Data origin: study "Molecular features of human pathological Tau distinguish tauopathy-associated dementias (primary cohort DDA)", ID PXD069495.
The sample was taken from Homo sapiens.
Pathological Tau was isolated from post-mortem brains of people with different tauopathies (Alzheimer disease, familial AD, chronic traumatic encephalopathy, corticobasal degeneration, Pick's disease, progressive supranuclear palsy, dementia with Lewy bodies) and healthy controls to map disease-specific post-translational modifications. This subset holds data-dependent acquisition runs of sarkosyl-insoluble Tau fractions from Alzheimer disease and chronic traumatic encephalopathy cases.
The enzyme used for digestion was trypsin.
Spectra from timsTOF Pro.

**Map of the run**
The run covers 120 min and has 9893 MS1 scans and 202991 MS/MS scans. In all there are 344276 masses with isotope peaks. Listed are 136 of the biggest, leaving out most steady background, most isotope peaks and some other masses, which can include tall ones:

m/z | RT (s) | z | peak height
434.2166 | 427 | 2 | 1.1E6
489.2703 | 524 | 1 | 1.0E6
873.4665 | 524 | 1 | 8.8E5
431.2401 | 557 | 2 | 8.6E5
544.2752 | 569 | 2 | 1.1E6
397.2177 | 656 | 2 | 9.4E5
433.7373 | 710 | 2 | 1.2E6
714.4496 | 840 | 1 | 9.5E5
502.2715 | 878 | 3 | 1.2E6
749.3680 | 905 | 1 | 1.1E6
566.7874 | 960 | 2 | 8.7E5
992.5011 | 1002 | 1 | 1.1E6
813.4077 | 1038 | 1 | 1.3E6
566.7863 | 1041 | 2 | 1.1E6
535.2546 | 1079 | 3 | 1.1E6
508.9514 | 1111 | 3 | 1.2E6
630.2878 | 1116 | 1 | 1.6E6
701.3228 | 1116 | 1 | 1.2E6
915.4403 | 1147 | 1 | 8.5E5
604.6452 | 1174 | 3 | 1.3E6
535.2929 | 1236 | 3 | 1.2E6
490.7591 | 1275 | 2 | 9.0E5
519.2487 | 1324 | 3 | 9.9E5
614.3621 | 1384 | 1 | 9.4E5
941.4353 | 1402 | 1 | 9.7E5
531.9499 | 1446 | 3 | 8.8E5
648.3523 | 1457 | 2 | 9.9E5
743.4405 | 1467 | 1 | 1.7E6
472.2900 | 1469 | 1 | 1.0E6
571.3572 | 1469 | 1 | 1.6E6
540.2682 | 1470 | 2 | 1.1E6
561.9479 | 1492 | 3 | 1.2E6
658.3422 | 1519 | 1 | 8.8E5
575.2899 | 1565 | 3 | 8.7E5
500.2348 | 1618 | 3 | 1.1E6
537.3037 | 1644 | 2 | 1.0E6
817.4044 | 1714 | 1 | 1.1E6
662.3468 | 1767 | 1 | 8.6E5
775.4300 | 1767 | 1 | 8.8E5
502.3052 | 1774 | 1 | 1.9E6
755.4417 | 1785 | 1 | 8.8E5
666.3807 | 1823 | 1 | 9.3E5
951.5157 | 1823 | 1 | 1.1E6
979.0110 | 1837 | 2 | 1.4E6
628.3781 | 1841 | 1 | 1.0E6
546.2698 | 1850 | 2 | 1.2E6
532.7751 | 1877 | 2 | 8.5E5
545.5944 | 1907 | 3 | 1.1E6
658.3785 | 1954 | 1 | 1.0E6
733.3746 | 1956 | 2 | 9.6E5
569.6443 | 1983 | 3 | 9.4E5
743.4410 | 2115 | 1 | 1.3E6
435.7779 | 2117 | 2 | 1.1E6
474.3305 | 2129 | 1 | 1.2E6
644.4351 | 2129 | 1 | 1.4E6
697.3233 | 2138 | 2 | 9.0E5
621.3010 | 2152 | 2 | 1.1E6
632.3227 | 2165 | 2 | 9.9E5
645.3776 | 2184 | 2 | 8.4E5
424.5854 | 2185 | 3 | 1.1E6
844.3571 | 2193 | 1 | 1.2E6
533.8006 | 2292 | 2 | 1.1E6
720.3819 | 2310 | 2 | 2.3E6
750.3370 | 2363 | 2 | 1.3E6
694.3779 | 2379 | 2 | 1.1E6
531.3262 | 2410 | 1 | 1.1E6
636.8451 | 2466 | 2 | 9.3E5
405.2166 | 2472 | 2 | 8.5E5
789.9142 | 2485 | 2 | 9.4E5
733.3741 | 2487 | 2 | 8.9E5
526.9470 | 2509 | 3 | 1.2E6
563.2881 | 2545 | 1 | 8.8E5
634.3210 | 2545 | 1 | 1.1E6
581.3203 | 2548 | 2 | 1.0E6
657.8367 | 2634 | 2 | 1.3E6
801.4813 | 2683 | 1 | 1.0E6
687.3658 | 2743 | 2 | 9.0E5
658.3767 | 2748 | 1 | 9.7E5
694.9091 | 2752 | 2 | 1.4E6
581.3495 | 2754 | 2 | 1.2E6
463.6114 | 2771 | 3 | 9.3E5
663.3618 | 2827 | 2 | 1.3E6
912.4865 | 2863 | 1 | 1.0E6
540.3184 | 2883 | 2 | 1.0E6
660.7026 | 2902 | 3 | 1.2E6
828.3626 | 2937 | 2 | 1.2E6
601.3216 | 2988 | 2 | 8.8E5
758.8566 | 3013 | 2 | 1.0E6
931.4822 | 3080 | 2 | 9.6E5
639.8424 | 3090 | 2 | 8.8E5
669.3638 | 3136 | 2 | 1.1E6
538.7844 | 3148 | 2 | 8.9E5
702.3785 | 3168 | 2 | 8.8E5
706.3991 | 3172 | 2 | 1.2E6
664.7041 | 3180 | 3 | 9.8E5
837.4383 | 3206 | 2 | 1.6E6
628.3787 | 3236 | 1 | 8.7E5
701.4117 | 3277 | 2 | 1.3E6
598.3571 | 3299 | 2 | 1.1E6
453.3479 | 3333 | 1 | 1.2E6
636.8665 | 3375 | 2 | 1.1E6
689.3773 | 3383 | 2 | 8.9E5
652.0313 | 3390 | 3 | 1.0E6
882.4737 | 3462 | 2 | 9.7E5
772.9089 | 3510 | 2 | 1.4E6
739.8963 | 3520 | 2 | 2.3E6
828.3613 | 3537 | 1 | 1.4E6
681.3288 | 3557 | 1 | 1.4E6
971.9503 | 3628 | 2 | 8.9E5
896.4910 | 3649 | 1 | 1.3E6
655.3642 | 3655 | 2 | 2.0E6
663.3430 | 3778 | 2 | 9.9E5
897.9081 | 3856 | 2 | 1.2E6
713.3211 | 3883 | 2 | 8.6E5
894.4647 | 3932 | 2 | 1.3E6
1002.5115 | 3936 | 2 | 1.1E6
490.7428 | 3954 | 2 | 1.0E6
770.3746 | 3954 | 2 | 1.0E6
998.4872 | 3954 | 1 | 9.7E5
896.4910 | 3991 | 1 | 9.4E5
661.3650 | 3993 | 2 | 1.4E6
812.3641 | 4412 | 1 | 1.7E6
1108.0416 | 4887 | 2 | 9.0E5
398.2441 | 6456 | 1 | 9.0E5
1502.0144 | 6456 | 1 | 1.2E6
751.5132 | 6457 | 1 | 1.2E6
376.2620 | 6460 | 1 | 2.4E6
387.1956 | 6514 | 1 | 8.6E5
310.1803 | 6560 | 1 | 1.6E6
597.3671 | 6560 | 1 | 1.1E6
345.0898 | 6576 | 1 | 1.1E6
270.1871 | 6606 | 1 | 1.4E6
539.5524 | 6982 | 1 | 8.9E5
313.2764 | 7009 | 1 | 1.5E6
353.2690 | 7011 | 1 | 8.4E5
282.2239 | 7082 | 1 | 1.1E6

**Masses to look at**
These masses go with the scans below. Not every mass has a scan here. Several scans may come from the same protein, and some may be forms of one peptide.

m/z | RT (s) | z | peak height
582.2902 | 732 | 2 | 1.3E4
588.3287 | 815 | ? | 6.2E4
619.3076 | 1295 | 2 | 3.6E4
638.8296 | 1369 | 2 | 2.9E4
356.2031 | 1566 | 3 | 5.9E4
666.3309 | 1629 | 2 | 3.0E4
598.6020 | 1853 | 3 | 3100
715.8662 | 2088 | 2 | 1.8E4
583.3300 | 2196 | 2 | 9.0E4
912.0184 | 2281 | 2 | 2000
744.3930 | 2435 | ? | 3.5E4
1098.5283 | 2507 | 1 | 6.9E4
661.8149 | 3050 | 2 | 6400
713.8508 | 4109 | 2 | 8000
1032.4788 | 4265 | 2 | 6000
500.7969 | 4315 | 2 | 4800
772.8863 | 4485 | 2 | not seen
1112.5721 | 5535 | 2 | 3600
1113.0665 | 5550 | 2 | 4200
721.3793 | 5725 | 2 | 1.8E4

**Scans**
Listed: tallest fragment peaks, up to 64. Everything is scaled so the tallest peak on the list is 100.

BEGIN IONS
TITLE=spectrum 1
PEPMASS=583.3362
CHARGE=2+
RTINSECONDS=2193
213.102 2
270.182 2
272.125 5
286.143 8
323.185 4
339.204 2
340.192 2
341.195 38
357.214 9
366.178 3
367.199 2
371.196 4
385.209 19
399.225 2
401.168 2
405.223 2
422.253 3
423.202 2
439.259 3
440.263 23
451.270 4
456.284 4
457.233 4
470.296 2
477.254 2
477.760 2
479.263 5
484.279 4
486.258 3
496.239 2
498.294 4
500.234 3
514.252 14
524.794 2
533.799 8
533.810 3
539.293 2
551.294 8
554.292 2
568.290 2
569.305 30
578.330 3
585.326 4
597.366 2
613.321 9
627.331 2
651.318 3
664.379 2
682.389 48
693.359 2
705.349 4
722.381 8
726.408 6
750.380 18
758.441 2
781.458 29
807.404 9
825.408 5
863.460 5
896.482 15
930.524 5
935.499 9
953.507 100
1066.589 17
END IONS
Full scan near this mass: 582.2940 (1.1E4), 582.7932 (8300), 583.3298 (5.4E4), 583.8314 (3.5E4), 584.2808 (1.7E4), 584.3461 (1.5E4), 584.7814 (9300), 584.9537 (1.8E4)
Candidates, best first:
1. VLGDVIEVHGK | near certain
Explained peaks: 953.507 y_9+ | 682.389 y_6+ | 341.195 y_3+ | 569.305 y_5+ | 781.458 y_7+ | 440.263 y_4+ | 385.209 b_4+ | 1066.589 y_10+ | 896.482 y_8+ | 357.214 a_4+ | 935.499 y_9-H2O+ | 286.143 int(LGD) | 551.294 y_5-H2O+ | 533.799 y_10++ | 726.408 b_7+ | 479.263 int(IEVH) | 272.125 int(GDV) | 456.284 a_5+ | 457.233 int(DVIE) | 323.185 y_3-H2O+ | 484.279 b_5+ | 366.178 int(EVH) | 422.253 y_4-H2O+ | 477.760 y_9++ M+1 | 367.199 b_4-H2O+ | 664.379 y_6-H2O+ | 597.366 b_6+ | 477.254 y_9++ | 270.182 b_3+ | 524.794 y_10-H2O++ | 423.202 int(EVHG)

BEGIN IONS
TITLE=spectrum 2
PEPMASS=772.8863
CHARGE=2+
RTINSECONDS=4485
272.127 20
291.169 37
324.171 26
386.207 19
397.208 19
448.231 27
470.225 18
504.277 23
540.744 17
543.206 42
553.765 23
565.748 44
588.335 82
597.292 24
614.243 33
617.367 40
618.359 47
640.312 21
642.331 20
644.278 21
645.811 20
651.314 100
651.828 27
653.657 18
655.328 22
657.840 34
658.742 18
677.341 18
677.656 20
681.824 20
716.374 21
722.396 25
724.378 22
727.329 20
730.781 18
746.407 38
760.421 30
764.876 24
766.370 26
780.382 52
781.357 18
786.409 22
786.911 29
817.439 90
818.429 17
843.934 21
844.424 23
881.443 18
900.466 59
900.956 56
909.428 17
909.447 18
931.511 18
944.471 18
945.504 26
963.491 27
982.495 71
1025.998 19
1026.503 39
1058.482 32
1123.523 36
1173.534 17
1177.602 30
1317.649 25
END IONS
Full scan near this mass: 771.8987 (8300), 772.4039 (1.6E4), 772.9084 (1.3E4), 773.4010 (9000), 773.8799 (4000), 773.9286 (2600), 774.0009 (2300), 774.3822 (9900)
Candidates, best first:
1. YILPTETIYVGEM(ox) | long shot
Explained peaks: 588.335 b_5+ | 614.243 y_5+ | 1058.482 y_9+ | 727.329 y_6+ | 931.511 b_8+ | 818.429 b_7+

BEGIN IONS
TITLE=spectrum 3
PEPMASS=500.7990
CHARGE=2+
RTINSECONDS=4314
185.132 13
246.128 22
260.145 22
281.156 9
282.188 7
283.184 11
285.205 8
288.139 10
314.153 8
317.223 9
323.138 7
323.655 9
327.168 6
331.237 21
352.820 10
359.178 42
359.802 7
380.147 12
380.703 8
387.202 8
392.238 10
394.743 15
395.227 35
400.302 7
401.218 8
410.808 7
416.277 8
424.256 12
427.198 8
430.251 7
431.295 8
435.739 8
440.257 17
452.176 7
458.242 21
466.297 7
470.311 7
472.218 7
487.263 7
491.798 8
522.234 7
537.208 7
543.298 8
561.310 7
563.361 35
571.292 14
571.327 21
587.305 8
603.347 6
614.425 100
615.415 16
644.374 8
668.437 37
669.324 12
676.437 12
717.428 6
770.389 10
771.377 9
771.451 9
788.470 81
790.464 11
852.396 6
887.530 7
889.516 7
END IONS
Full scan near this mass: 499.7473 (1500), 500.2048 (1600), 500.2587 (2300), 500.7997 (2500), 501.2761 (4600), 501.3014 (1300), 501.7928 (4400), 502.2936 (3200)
Candidates, best first:
1. (ac)-AVC(pam)IAVIAK | near certain
Explained peaks: 614.425 y_6+ | 788.470 y_7+ | 359.178 a_3+ | 331.237 y_3+ | 458.242 int(VC(pam)IA) | 394.743 y_7++ | 571.292 b_5+ | 185.132 a_2+ | 771.451 y_7-NH3+ | 491.798 p-H2O++ | 543.298 a_5+ | 887.530 y_8+

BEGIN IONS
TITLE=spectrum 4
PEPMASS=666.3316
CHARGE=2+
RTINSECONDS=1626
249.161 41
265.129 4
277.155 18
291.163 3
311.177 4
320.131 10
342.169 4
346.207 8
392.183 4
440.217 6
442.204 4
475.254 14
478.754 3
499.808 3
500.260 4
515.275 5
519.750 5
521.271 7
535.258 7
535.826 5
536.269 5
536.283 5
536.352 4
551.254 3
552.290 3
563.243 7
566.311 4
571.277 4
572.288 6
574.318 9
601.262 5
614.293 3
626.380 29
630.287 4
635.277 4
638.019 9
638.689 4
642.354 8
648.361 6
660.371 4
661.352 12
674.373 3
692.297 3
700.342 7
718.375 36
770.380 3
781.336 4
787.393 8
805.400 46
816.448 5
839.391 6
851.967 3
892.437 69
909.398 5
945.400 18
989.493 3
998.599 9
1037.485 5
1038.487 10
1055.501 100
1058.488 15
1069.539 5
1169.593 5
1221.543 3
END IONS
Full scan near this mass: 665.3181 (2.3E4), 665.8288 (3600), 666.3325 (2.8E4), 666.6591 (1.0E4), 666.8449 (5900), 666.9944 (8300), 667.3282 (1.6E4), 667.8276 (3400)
Candidates, best first:
1. YIYSSGSVEAQK | near certain
Explained peaks: 1055.501 y_10+ | 892.437 y_9+ | 805.400 y_8+ | 249.161 a_2+ | 718.375 y_7+ | 277.155 b_2+ | 475.254 y_4+ | 661.352 y_6+ | 1038.487 y_10-NH3+ | 574.318 y_5+ | 346.207 y_3+ | 787.393 y_8-H2O+ | 440.217 b_3+ | 839.391 b_8-H2O+ | 519.750 y_10-NH3++ | 1037.485 y_10-H2O+ | 614.293 b_5+

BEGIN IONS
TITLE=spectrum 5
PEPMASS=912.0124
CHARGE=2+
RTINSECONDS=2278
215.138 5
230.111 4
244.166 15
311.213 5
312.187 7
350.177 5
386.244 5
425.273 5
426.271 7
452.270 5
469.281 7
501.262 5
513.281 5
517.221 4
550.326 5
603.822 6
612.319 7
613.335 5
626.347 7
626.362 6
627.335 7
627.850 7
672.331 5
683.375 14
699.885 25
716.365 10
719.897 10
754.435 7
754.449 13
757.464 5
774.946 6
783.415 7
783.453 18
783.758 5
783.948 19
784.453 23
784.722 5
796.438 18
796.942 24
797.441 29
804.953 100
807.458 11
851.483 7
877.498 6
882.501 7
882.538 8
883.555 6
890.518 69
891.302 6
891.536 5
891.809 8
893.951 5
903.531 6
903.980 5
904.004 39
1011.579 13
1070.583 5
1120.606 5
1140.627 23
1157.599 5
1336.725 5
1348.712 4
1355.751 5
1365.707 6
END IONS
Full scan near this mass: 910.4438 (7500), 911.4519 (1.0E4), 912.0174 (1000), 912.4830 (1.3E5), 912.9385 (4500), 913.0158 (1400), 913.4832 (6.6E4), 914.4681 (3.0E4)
Candidates, best first:
1. TIPITR(cit)EEKPAVTAAPK | very likely
Explained peaks: 804.953 y_15++ | 797.441 y_15-NH3++ M+2 | 699.885 y_13++ | 796.942 y_15-NH3++ M+1 | 1140.627 y_11+ | 796.438 y_15-NH3++ | 244.166 y_2+ | 754.449 y_8+ | 1011.579 y_10+ | 882.538 y_9+ | 312.187 b_3+ | 469.281 y_5-H2O+ | 425.273 b_4+ | 215.138 b_2+ | 501.262 int(ITR(cit)E) | 386.244 y_4+ | 1336.725 b_12+ | 517.221 int(TR(cit)EE)

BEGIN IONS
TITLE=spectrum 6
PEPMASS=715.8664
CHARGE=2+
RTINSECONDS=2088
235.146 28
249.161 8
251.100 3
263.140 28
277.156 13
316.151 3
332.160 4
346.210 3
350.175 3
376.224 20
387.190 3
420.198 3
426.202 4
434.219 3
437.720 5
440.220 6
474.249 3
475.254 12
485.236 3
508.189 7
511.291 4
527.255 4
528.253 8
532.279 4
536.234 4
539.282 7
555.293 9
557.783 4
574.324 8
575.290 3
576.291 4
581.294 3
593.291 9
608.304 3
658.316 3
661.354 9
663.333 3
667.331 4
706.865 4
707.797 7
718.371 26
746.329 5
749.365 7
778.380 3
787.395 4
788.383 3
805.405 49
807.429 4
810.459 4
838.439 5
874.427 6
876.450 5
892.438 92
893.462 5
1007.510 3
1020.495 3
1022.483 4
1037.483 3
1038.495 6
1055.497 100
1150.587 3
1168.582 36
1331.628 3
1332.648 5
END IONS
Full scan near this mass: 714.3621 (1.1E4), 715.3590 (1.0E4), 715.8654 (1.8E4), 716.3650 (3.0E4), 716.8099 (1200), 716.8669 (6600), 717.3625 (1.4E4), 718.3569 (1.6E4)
Against scan 4, the neutral mass is about 99.07 Da heavier. The peaks in common include that scan's y_3+, y_4+, y_5+, y_6+, y_7+, y_8+, y_9+ and y_10+. Moved by the same mass: that scan's b_2+ to 376.224 (b_3+ here), b_3+ to 539.282 (b_4+ here).
Candidates, best first:
1. VYIYSSGSVEAQK | near certain
Explained peaks: 1055.497 y_10+ | 892.438 y_9+ | 805.405 y_8+ | 1168.582 y_11+ | 263.140 b_2+ | 235.146 a_2+ | 718.371 y_7+ | 376.224 b_3+ | 277.156 int(YI) | 475.254 y_4+ | 661.354 y_6+ | 574.324 y_5+ | 528.253 y_10++ | 249.161 int(YI-CO) | 539.282 b_4+ | 874.427 y_9-H2O+ | 440.220 int(YIY) | 437.720 y_9-H2O++ | 576.291 y_11-NH3++ | 706.865 p-H2O++ | 787.395 y_8-H2O+ | 511.291 a_4+ | 346.210 y_3+ | 1037.483 y_10-H2O+ | 608.304 b_5-H2O+ | 788.383 y_8-NH3+ | 1150.587 y_11-H2O+ | 316.151 int(SVE) | 1331.628 y_12+ | 387.190 int(SVEA)

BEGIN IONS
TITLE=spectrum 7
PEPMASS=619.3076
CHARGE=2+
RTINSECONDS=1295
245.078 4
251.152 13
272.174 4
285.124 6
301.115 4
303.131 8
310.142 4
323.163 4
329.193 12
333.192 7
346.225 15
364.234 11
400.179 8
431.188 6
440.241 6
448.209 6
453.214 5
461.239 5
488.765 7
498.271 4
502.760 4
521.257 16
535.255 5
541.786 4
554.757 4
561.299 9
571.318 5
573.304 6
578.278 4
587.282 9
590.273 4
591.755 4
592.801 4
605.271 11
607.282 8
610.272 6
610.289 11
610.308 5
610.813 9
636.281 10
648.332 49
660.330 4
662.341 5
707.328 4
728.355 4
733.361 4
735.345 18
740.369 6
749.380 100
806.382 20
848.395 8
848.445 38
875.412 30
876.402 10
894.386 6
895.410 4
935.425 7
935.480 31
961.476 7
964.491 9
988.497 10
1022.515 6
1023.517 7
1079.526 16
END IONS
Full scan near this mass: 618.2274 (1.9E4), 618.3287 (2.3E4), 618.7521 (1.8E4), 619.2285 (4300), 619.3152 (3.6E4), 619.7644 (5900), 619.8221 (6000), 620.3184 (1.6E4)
Candidates, best first:
1. ASGSSVTSLDGTR | near certain
Explained peaks: 749.380 y_7+ | 648.332 y_6+ | 848.445 y_8+ | 935.480 y_9+ | 1079.526 y_11+ | 561.299 y_5+ | 303.131 b_4+ | 333.192 y_3+ | 1023.517 y_10+ M+1 | 448.209 y_4+ | 431.188 y_4-NH3+ | 285.124 b_4-H2O+ | 1022.515 y_10+ | 610.308 p-H2O++ | 502.760 y_10-H2O++ | 590.273 b_7+

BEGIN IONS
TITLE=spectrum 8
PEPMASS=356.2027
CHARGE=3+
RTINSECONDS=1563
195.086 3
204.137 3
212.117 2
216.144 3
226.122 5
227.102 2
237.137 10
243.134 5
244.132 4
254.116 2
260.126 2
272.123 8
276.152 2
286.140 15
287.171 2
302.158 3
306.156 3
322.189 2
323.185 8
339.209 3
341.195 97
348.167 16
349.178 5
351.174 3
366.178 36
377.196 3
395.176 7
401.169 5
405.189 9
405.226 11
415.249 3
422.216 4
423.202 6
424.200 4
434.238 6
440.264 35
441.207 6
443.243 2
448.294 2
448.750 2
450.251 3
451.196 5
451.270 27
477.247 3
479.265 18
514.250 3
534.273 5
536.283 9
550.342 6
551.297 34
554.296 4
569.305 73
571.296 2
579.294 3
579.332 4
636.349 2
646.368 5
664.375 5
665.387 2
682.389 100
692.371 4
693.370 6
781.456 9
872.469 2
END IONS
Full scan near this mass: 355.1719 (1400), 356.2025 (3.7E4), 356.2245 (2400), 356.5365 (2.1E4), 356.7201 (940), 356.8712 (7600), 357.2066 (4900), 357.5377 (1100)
Compared with scan 1, the neutral mass is about 99.07 Da lighter. Recurring here: that scan's y_3+, y_4+, y_5+, y_6+, y_7+ and y_9++. Moved by the same mass: that scan's b_4+ to 286.140 (b_3+ here).
Candidates, best first:
1. LGDVIEVHGK | near certain
Explained peaks: 682.389 y_6+ | 341.195 y_3+ | 569.305 y_5+ | 366.178 int(EVH) | 440.264 y_4+ | 551.297 y_5-H2O+ | 479.265 int(IEVH) | 348.167 int(EVH-H2O) | 286.140 b_3+ | 237.137 int(VH) | 781.456 y_7+ | 272.123 int(GDV) | 323.185 y_3-H2O+ | 423.202 int(EVHG) | 664.375 y_6-H2O+ | 243.134 int(IE) | 195.086 int(HG) | 477.247 y_9++ | 204.137 y_2+ | 276.152 y_5-H2O++ | 448.750 y_8++

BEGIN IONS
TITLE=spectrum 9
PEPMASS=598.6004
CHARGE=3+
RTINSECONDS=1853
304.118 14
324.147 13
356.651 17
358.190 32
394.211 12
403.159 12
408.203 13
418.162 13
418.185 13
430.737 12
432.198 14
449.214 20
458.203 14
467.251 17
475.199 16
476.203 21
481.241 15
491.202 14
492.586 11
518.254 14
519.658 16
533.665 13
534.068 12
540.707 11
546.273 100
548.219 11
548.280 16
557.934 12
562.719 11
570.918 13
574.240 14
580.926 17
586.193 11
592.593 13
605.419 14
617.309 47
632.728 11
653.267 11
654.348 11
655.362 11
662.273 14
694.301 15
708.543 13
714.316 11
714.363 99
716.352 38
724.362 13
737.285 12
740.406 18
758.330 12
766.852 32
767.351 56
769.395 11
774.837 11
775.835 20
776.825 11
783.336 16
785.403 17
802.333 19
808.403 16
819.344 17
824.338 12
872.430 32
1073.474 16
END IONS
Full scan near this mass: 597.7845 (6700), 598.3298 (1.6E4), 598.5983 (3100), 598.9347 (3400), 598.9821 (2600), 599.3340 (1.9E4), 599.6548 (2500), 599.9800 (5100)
Candidates, best first:
1. SC(pam)SYSHWSAPAPQC(pam)K | near certain
Explained peaks: 546.273 y_4+ | 714.363 y_6+ | 767.351 y_13++ M+1 | 617.309 y_5+ | 766.852 y_13++ | 872.430 y_8+ | 449.214 y_3+ | 785.403 y_7+ | 432.198 y_3-NH3+ | 574.240 int(YSHW) | 592.593 p-H2O+++ | 824.338 b_14++ | 394.211 int(PAPQ) | 758.330 y_13-NH3++ | 540.707 b_9++

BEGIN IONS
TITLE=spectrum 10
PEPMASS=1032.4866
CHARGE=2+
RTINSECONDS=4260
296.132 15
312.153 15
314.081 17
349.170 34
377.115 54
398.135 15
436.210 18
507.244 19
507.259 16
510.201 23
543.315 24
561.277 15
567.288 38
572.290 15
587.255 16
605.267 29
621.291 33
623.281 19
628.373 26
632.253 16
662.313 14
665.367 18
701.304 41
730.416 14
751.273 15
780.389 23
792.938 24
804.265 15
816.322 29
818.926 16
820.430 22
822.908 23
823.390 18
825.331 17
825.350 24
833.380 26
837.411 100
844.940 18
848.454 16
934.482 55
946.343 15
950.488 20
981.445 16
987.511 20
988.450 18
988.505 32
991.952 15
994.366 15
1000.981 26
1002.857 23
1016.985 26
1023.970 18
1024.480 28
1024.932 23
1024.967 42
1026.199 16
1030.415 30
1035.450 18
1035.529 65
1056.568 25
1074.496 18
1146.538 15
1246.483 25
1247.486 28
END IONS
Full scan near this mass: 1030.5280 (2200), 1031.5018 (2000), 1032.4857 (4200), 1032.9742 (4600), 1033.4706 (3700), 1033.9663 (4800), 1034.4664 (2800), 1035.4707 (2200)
Candidates, best first:
1. NM(ox)DPLNDNVTSLLNASSDK | likely
Explained peaks: 1035.529 y_10+ | 934.482 y_9+ | 377.115 b_3+ | 701.304 b_6+ | 349.170 y_3+ | 621.291 y_6+ | 816.322 b_7+ | 1024.480 p-NH3++ M+1 | 507.244 y_5+ | 1023.970 p-NH3++ | 436.210 y_4+ | 587.255 b_5+

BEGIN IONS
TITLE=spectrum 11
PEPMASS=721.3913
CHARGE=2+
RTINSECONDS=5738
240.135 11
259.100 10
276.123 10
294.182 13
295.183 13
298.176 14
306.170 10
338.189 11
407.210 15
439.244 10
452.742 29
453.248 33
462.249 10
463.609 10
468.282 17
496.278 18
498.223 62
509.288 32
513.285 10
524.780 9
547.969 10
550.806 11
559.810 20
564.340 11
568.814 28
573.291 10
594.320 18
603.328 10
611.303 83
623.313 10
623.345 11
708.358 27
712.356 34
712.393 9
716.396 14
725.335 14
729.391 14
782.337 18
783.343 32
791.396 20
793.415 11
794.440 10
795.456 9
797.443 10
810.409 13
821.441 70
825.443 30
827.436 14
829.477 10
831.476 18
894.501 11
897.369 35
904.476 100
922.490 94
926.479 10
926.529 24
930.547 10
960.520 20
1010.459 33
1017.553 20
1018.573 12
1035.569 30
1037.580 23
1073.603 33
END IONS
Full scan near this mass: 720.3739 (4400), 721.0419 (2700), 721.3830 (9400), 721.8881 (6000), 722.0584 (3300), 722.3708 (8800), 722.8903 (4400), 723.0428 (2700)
Candidates, best first:
1. IPADVDPLTITSSL | near certain
Explained peaks: 904.476 b_9-H2O+ | 922.490 b_9+ | 611.303 b_6+ | 821.441 b_8+ | 498.223 int(PADVD) | 1035.569 b_10+ | 708.358 b_7+ | 1017.553 b_10-H2O+ | 831.476 y_8+ | 496.278 b_5+ | 468.282 a_5+ | 407.210 y_4+ | 603.328 y_6-H2O+ | 306.170 y_3+ | 712.393 p-H2O++

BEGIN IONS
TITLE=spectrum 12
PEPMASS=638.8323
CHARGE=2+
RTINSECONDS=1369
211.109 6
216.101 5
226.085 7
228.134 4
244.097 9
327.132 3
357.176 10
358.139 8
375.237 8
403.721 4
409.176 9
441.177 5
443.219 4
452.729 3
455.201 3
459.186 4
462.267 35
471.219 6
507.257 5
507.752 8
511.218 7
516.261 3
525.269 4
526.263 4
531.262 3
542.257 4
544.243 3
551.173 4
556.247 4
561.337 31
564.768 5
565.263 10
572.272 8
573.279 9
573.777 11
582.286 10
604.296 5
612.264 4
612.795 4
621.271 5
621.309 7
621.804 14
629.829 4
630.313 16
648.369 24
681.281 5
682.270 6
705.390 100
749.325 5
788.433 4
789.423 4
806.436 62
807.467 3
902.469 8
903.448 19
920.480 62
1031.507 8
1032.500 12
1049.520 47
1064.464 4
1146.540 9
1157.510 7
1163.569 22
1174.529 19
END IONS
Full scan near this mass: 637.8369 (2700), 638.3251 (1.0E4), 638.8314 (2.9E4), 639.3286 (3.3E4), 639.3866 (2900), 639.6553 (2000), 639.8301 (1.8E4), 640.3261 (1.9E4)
Candidates, best first:
1. INENTGSVSVTR | near certain
Explained peaks: 705.390 y_7+ | 806.436 y_8+ | 920.480 y_9+ | 1049.520 y_10+ | 462.267 y_4+ | 561.337 y_5+ | 648.369 y_6+ | 1163.569 y_11+ | 903.448 y_9-NH3+ | 630.313 p-NH3++ | 1032.500 y_10-NH3+ | 573.777 y_11-NH3++ | 357.176 b_3+ | 582.286 y_11++ | 1146.540 y_11-NH3+ | 573.279 y_11-H2O++ | 375.237 y_3+ | 358.139 int(NEN) | 572.272 b_5+ | 1031.507 y_10-H2O+ | 902.469 y_9-H2O+ | 211.109 b_2-NH3+ | 471.219 b_4+ | 459.186 int(NENT) | 228.134 b_2+ | 629.829 p-H2O++ | 612.264 b_6-NH3+ | 403.721 y_8++ | 788.433 y_8-H2O+ | 525.269 y_10++ | 516.261 y_10-H2O++

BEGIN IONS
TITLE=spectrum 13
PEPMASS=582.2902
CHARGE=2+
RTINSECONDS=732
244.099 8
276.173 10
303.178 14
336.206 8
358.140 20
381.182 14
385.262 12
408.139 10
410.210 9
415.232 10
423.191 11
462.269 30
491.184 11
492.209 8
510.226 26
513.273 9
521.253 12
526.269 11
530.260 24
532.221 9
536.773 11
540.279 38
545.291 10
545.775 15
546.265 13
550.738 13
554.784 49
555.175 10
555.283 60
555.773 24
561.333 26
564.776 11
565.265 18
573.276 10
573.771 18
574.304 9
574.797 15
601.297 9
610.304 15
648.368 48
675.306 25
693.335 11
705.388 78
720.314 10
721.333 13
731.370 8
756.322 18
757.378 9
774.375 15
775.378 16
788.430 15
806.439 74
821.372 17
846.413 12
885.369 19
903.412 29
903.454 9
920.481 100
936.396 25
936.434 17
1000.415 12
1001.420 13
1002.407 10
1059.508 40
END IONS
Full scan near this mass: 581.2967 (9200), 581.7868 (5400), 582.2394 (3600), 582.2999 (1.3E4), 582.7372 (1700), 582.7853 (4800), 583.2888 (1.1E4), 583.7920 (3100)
Relative to scan 12, this peptide measures about 113.08 Da lighter. Recurring here: that scan's y_4+, y_5+, y_6+, y_7+, y_8+ and y_9+. Shifted by that mass: scan 12's b_4+ to 358.140 (b_3+ here).
Candidates, best first:
1. NENTGSVSVTR | near certain
Explained peaks: 920.481 y_9+ | 705.388 y_7+ | 806.439 y_8+ | 648.368 y_6+ | 462.269 y_4+ | 561.333 y_5+ | 358.140 b_3+ | 573.771 p-NH3++ | 788.430 y_8-H2O+ | 573.276 p-H2O++ | 903.454 y_9-NH3+

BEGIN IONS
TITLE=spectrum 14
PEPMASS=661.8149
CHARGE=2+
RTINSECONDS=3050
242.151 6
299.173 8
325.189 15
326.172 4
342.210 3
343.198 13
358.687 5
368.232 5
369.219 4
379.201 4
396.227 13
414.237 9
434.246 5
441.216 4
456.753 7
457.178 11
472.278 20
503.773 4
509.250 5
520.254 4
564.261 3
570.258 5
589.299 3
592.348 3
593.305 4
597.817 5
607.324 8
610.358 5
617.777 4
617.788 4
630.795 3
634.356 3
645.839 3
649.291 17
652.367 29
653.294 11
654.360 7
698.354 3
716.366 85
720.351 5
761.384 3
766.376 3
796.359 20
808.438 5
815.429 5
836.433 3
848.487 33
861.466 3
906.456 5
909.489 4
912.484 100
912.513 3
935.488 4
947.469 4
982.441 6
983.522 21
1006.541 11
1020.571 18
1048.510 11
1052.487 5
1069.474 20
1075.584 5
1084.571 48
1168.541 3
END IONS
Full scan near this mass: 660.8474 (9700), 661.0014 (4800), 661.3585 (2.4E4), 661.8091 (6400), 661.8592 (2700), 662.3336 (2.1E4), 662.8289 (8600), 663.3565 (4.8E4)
Candidates, best first:
1. GPVSWFSSDGQR | very likely
Explained peaks: 796.359 y_7+ | 1069.474 y_9+ | 649.291 y_6+ | 653.294 p-NH3++ | 982.441 y_8+ | 509.250 b_5-H2O+ | 1168.541 y_10+

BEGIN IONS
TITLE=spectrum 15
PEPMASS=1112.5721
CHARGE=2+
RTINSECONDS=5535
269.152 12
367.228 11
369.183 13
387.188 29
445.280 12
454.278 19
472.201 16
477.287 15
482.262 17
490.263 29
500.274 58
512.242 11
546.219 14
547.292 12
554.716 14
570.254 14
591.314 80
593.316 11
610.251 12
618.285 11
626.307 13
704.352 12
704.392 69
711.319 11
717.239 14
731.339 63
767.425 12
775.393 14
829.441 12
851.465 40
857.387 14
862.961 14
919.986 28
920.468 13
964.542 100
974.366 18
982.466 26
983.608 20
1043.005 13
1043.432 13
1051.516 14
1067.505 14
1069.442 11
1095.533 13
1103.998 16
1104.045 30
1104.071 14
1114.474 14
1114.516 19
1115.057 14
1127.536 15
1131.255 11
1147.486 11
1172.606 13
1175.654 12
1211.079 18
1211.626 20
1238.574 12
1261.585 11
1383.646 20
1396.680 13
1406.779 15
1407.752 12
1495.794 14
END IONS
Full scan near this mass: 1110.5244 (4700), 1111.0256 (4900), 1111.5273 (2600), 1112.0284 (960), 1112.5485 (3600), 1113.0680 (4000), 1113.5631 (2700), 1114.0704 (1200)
Candidates, best first:
1. IADSIGC(pam)STNNILFLTDVTR | near certain
Explained peaks: 964.542 y_8+ | 591.314 y_5+ | 704.392 y_6+ | 731.339 b_7+ | 500.274 b_5+ | 851.465 y_7+ | 1104.045 p-NH3++ | 387.188 b_4+ | 490.263 y_4+ | 482.262 b_5-H2O+ | 1406.779 y_12+ | 369.183 b_4-H2O+ | 1147.486 b_11+

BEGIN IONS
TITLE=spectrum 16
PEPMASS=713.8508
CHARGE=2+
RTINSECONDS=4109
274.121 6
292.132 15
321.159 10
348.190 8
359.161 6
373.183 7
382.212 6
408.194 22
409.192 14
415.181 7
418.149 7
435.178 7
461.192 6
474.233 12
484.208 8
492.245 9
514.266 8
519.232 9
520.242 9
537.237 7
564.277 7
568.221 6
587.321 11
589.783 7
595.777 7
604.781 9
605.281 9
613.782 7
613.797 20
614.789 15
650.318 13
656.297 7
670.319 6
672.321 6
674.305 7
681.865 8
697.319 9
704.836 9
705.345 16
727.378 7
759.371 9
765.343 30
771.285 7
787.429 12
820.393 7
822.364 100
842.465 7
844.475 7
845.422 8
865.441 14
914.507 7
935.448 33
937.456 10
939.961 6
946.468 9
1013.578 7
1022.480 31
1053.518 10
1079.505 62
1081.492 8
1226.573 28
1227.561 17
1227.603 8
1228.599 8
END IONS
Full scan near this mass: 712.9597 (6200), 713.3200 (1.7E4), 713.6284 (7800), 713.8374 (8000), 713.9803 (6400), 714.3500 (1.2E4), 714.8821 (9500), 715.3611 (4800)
Candidates, best first:
1. SLFGSIGDIESC(pam)K | near certain
Explained peaks: 822.364 y_7+ | 1079.505 y_10+ | 935.448 y_8+ | 1022.480 y_9+ | 765.343 y_6+ | 1226.573 y_11+ | 408.194 y_3+ | 613.797 y_11++ | 705.345 p-NH3++ | 292.132 int(FGS) | 650.318 y_5+ | 474.233 b_5-H2O+ | 587.321 b_6-H2O+ | 321.159 y_2+ | 759.371 b_8-H2O+ | 492.245 b_5+ | 605.281 y_11-NH3++ | 604.781 y_11-H2O++ | 704.836 p-H2O++ | 519.232 y_4-H2O+ | 348.190 b_3+ | 537.237 y_4+ | 415.181 int(GDIE)

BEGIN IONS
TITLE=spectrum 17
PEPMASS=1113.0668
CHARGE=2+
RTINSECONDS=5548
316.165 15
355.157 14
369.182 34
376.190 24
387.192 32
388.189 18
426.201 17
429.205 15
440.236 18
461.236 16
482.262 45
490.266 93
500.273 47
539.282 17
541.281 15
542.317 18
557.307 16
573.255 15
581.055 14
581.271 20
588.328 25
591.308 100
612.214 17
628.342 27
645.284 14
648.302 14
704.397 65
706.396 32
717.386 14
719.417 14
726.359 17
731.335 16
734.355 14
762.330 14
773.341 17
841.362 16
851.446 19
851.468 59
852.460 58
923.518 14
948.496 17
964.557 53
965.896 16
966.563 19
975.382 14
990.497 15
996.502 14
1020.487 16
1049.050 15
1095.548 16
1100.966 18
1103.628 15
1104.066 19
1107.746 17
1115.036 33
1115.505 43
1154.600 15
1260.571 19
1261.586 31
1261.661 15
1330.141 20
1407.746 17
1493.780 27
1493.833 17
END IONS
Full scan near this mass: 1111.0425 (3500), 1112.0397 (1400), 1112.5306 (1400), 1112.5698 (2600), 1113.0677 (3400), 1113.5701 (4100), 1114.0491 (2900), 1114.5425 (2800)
Compared with scan 15, this peptide measures about 0.99 Da heavier. The peaks in common include that scan's b_4+, b_5+, b_7+, y_4+, y_5+, y_6+, y_7+ and y_8+. Moved by the same mass: that scan's y_12+ to 1407.746.
Candidates, best first:
1. IADSIGC(pam)STN(deam)NILFLTDVTR | toss-up
2. IADSIGC(pam)STNN(deam)ILFLTDVTR | long shot
Positional isomers that this scan does not fully resolve.
Explained peaks, taking the likeliest candidate: 591.308 y_5+ | 490.266 y_4+ | 704.397 y_6+ | 851.468 y_7+ | 964.557 y_8+ | 500.273 b_5+ | 482.262 b_5-H2O+ | 369.182 b_4-H2O+ | 387.192 b_4+ | 1261.586 b_12+ | 1104.066 p-H2O++ | 1407.746 y_12+ | 539.282 b_6-H2O+ | 557.307 b_6+ | 731.335 b_7+

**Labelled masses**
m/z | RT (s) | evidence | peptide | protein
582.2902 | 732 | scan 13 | NENTGSVSVTR | CDH13
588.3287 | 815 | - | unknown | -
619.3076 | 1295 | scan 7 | ASGSSVTSLDGTR | NDRG1
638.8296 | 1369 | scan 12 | INENTGSVSVTR | CDH13
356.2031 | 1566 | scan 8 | LGDVIEVHGK | CRYAB
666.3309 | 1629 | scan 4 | YIYSSGSVEAQK | ENOPH1
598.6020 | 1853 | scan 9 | SC(pam)SYSHWSAPAPQC(pam)K | C4BPA
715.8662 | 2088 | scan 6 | VYIYSSGSVEAQK | ENOPH1
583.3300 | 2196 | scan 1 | VLGDVIEVHGK | CRYAB
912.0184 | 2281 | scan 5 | TIPITR(cit)EEKPAVTAAPK | CRYAB
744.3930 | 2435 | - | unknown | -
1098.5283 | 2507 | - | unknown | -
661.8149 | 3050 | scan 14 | GPVSWFSSDGQR | RUNDC3A (or a close relative)
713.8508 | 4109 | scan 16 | SLFGSIGDIESC(pam)K | ELAVL3
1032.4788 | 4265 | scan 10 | NM(ox)DPLNDNVTSLLNASSDK (uncertain) | MYH11, if the peptide is right
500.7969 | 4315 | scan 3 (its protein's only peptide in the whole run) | (ac)-AVC(pam)IAVIAK | TRAPPC2L (rests on one peptide)
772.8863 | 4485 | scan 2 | YILPTETIYVGEM(ox) (only a guess) | MORN5, if the peptide is right
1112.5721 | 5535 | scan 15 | IADSIGC(pam)STNNILFLTDVTR | ENOPH1
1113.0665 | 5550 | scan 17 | IADSIGC(pam)STN(deam)NILFLTDVTR (site uncertain) | ENOPH1
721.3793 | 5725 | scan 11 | IPADVDPLTITSSL | CRYAB

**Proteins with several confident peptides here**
- Scans 1, 5, 8 and 11: 4 peptides of Alpha-crystallin B chain (CRYAB, P02511). These scans cover residues 93-103, 124-137 and 158-174 of its 175 residues.
- Scans 4, 6, 15 and 17: 3 peptides of Enolase-phosphatase E1 (ENOPH1, Q9UHY7). These scans cover residues 149-161 and 196-215 of its 261 residues.
- Scans 12 and 13: 2 peptides of Cadherin-13 (CDH13, P55290). These scans cover residues 190-201 of its 713 residues.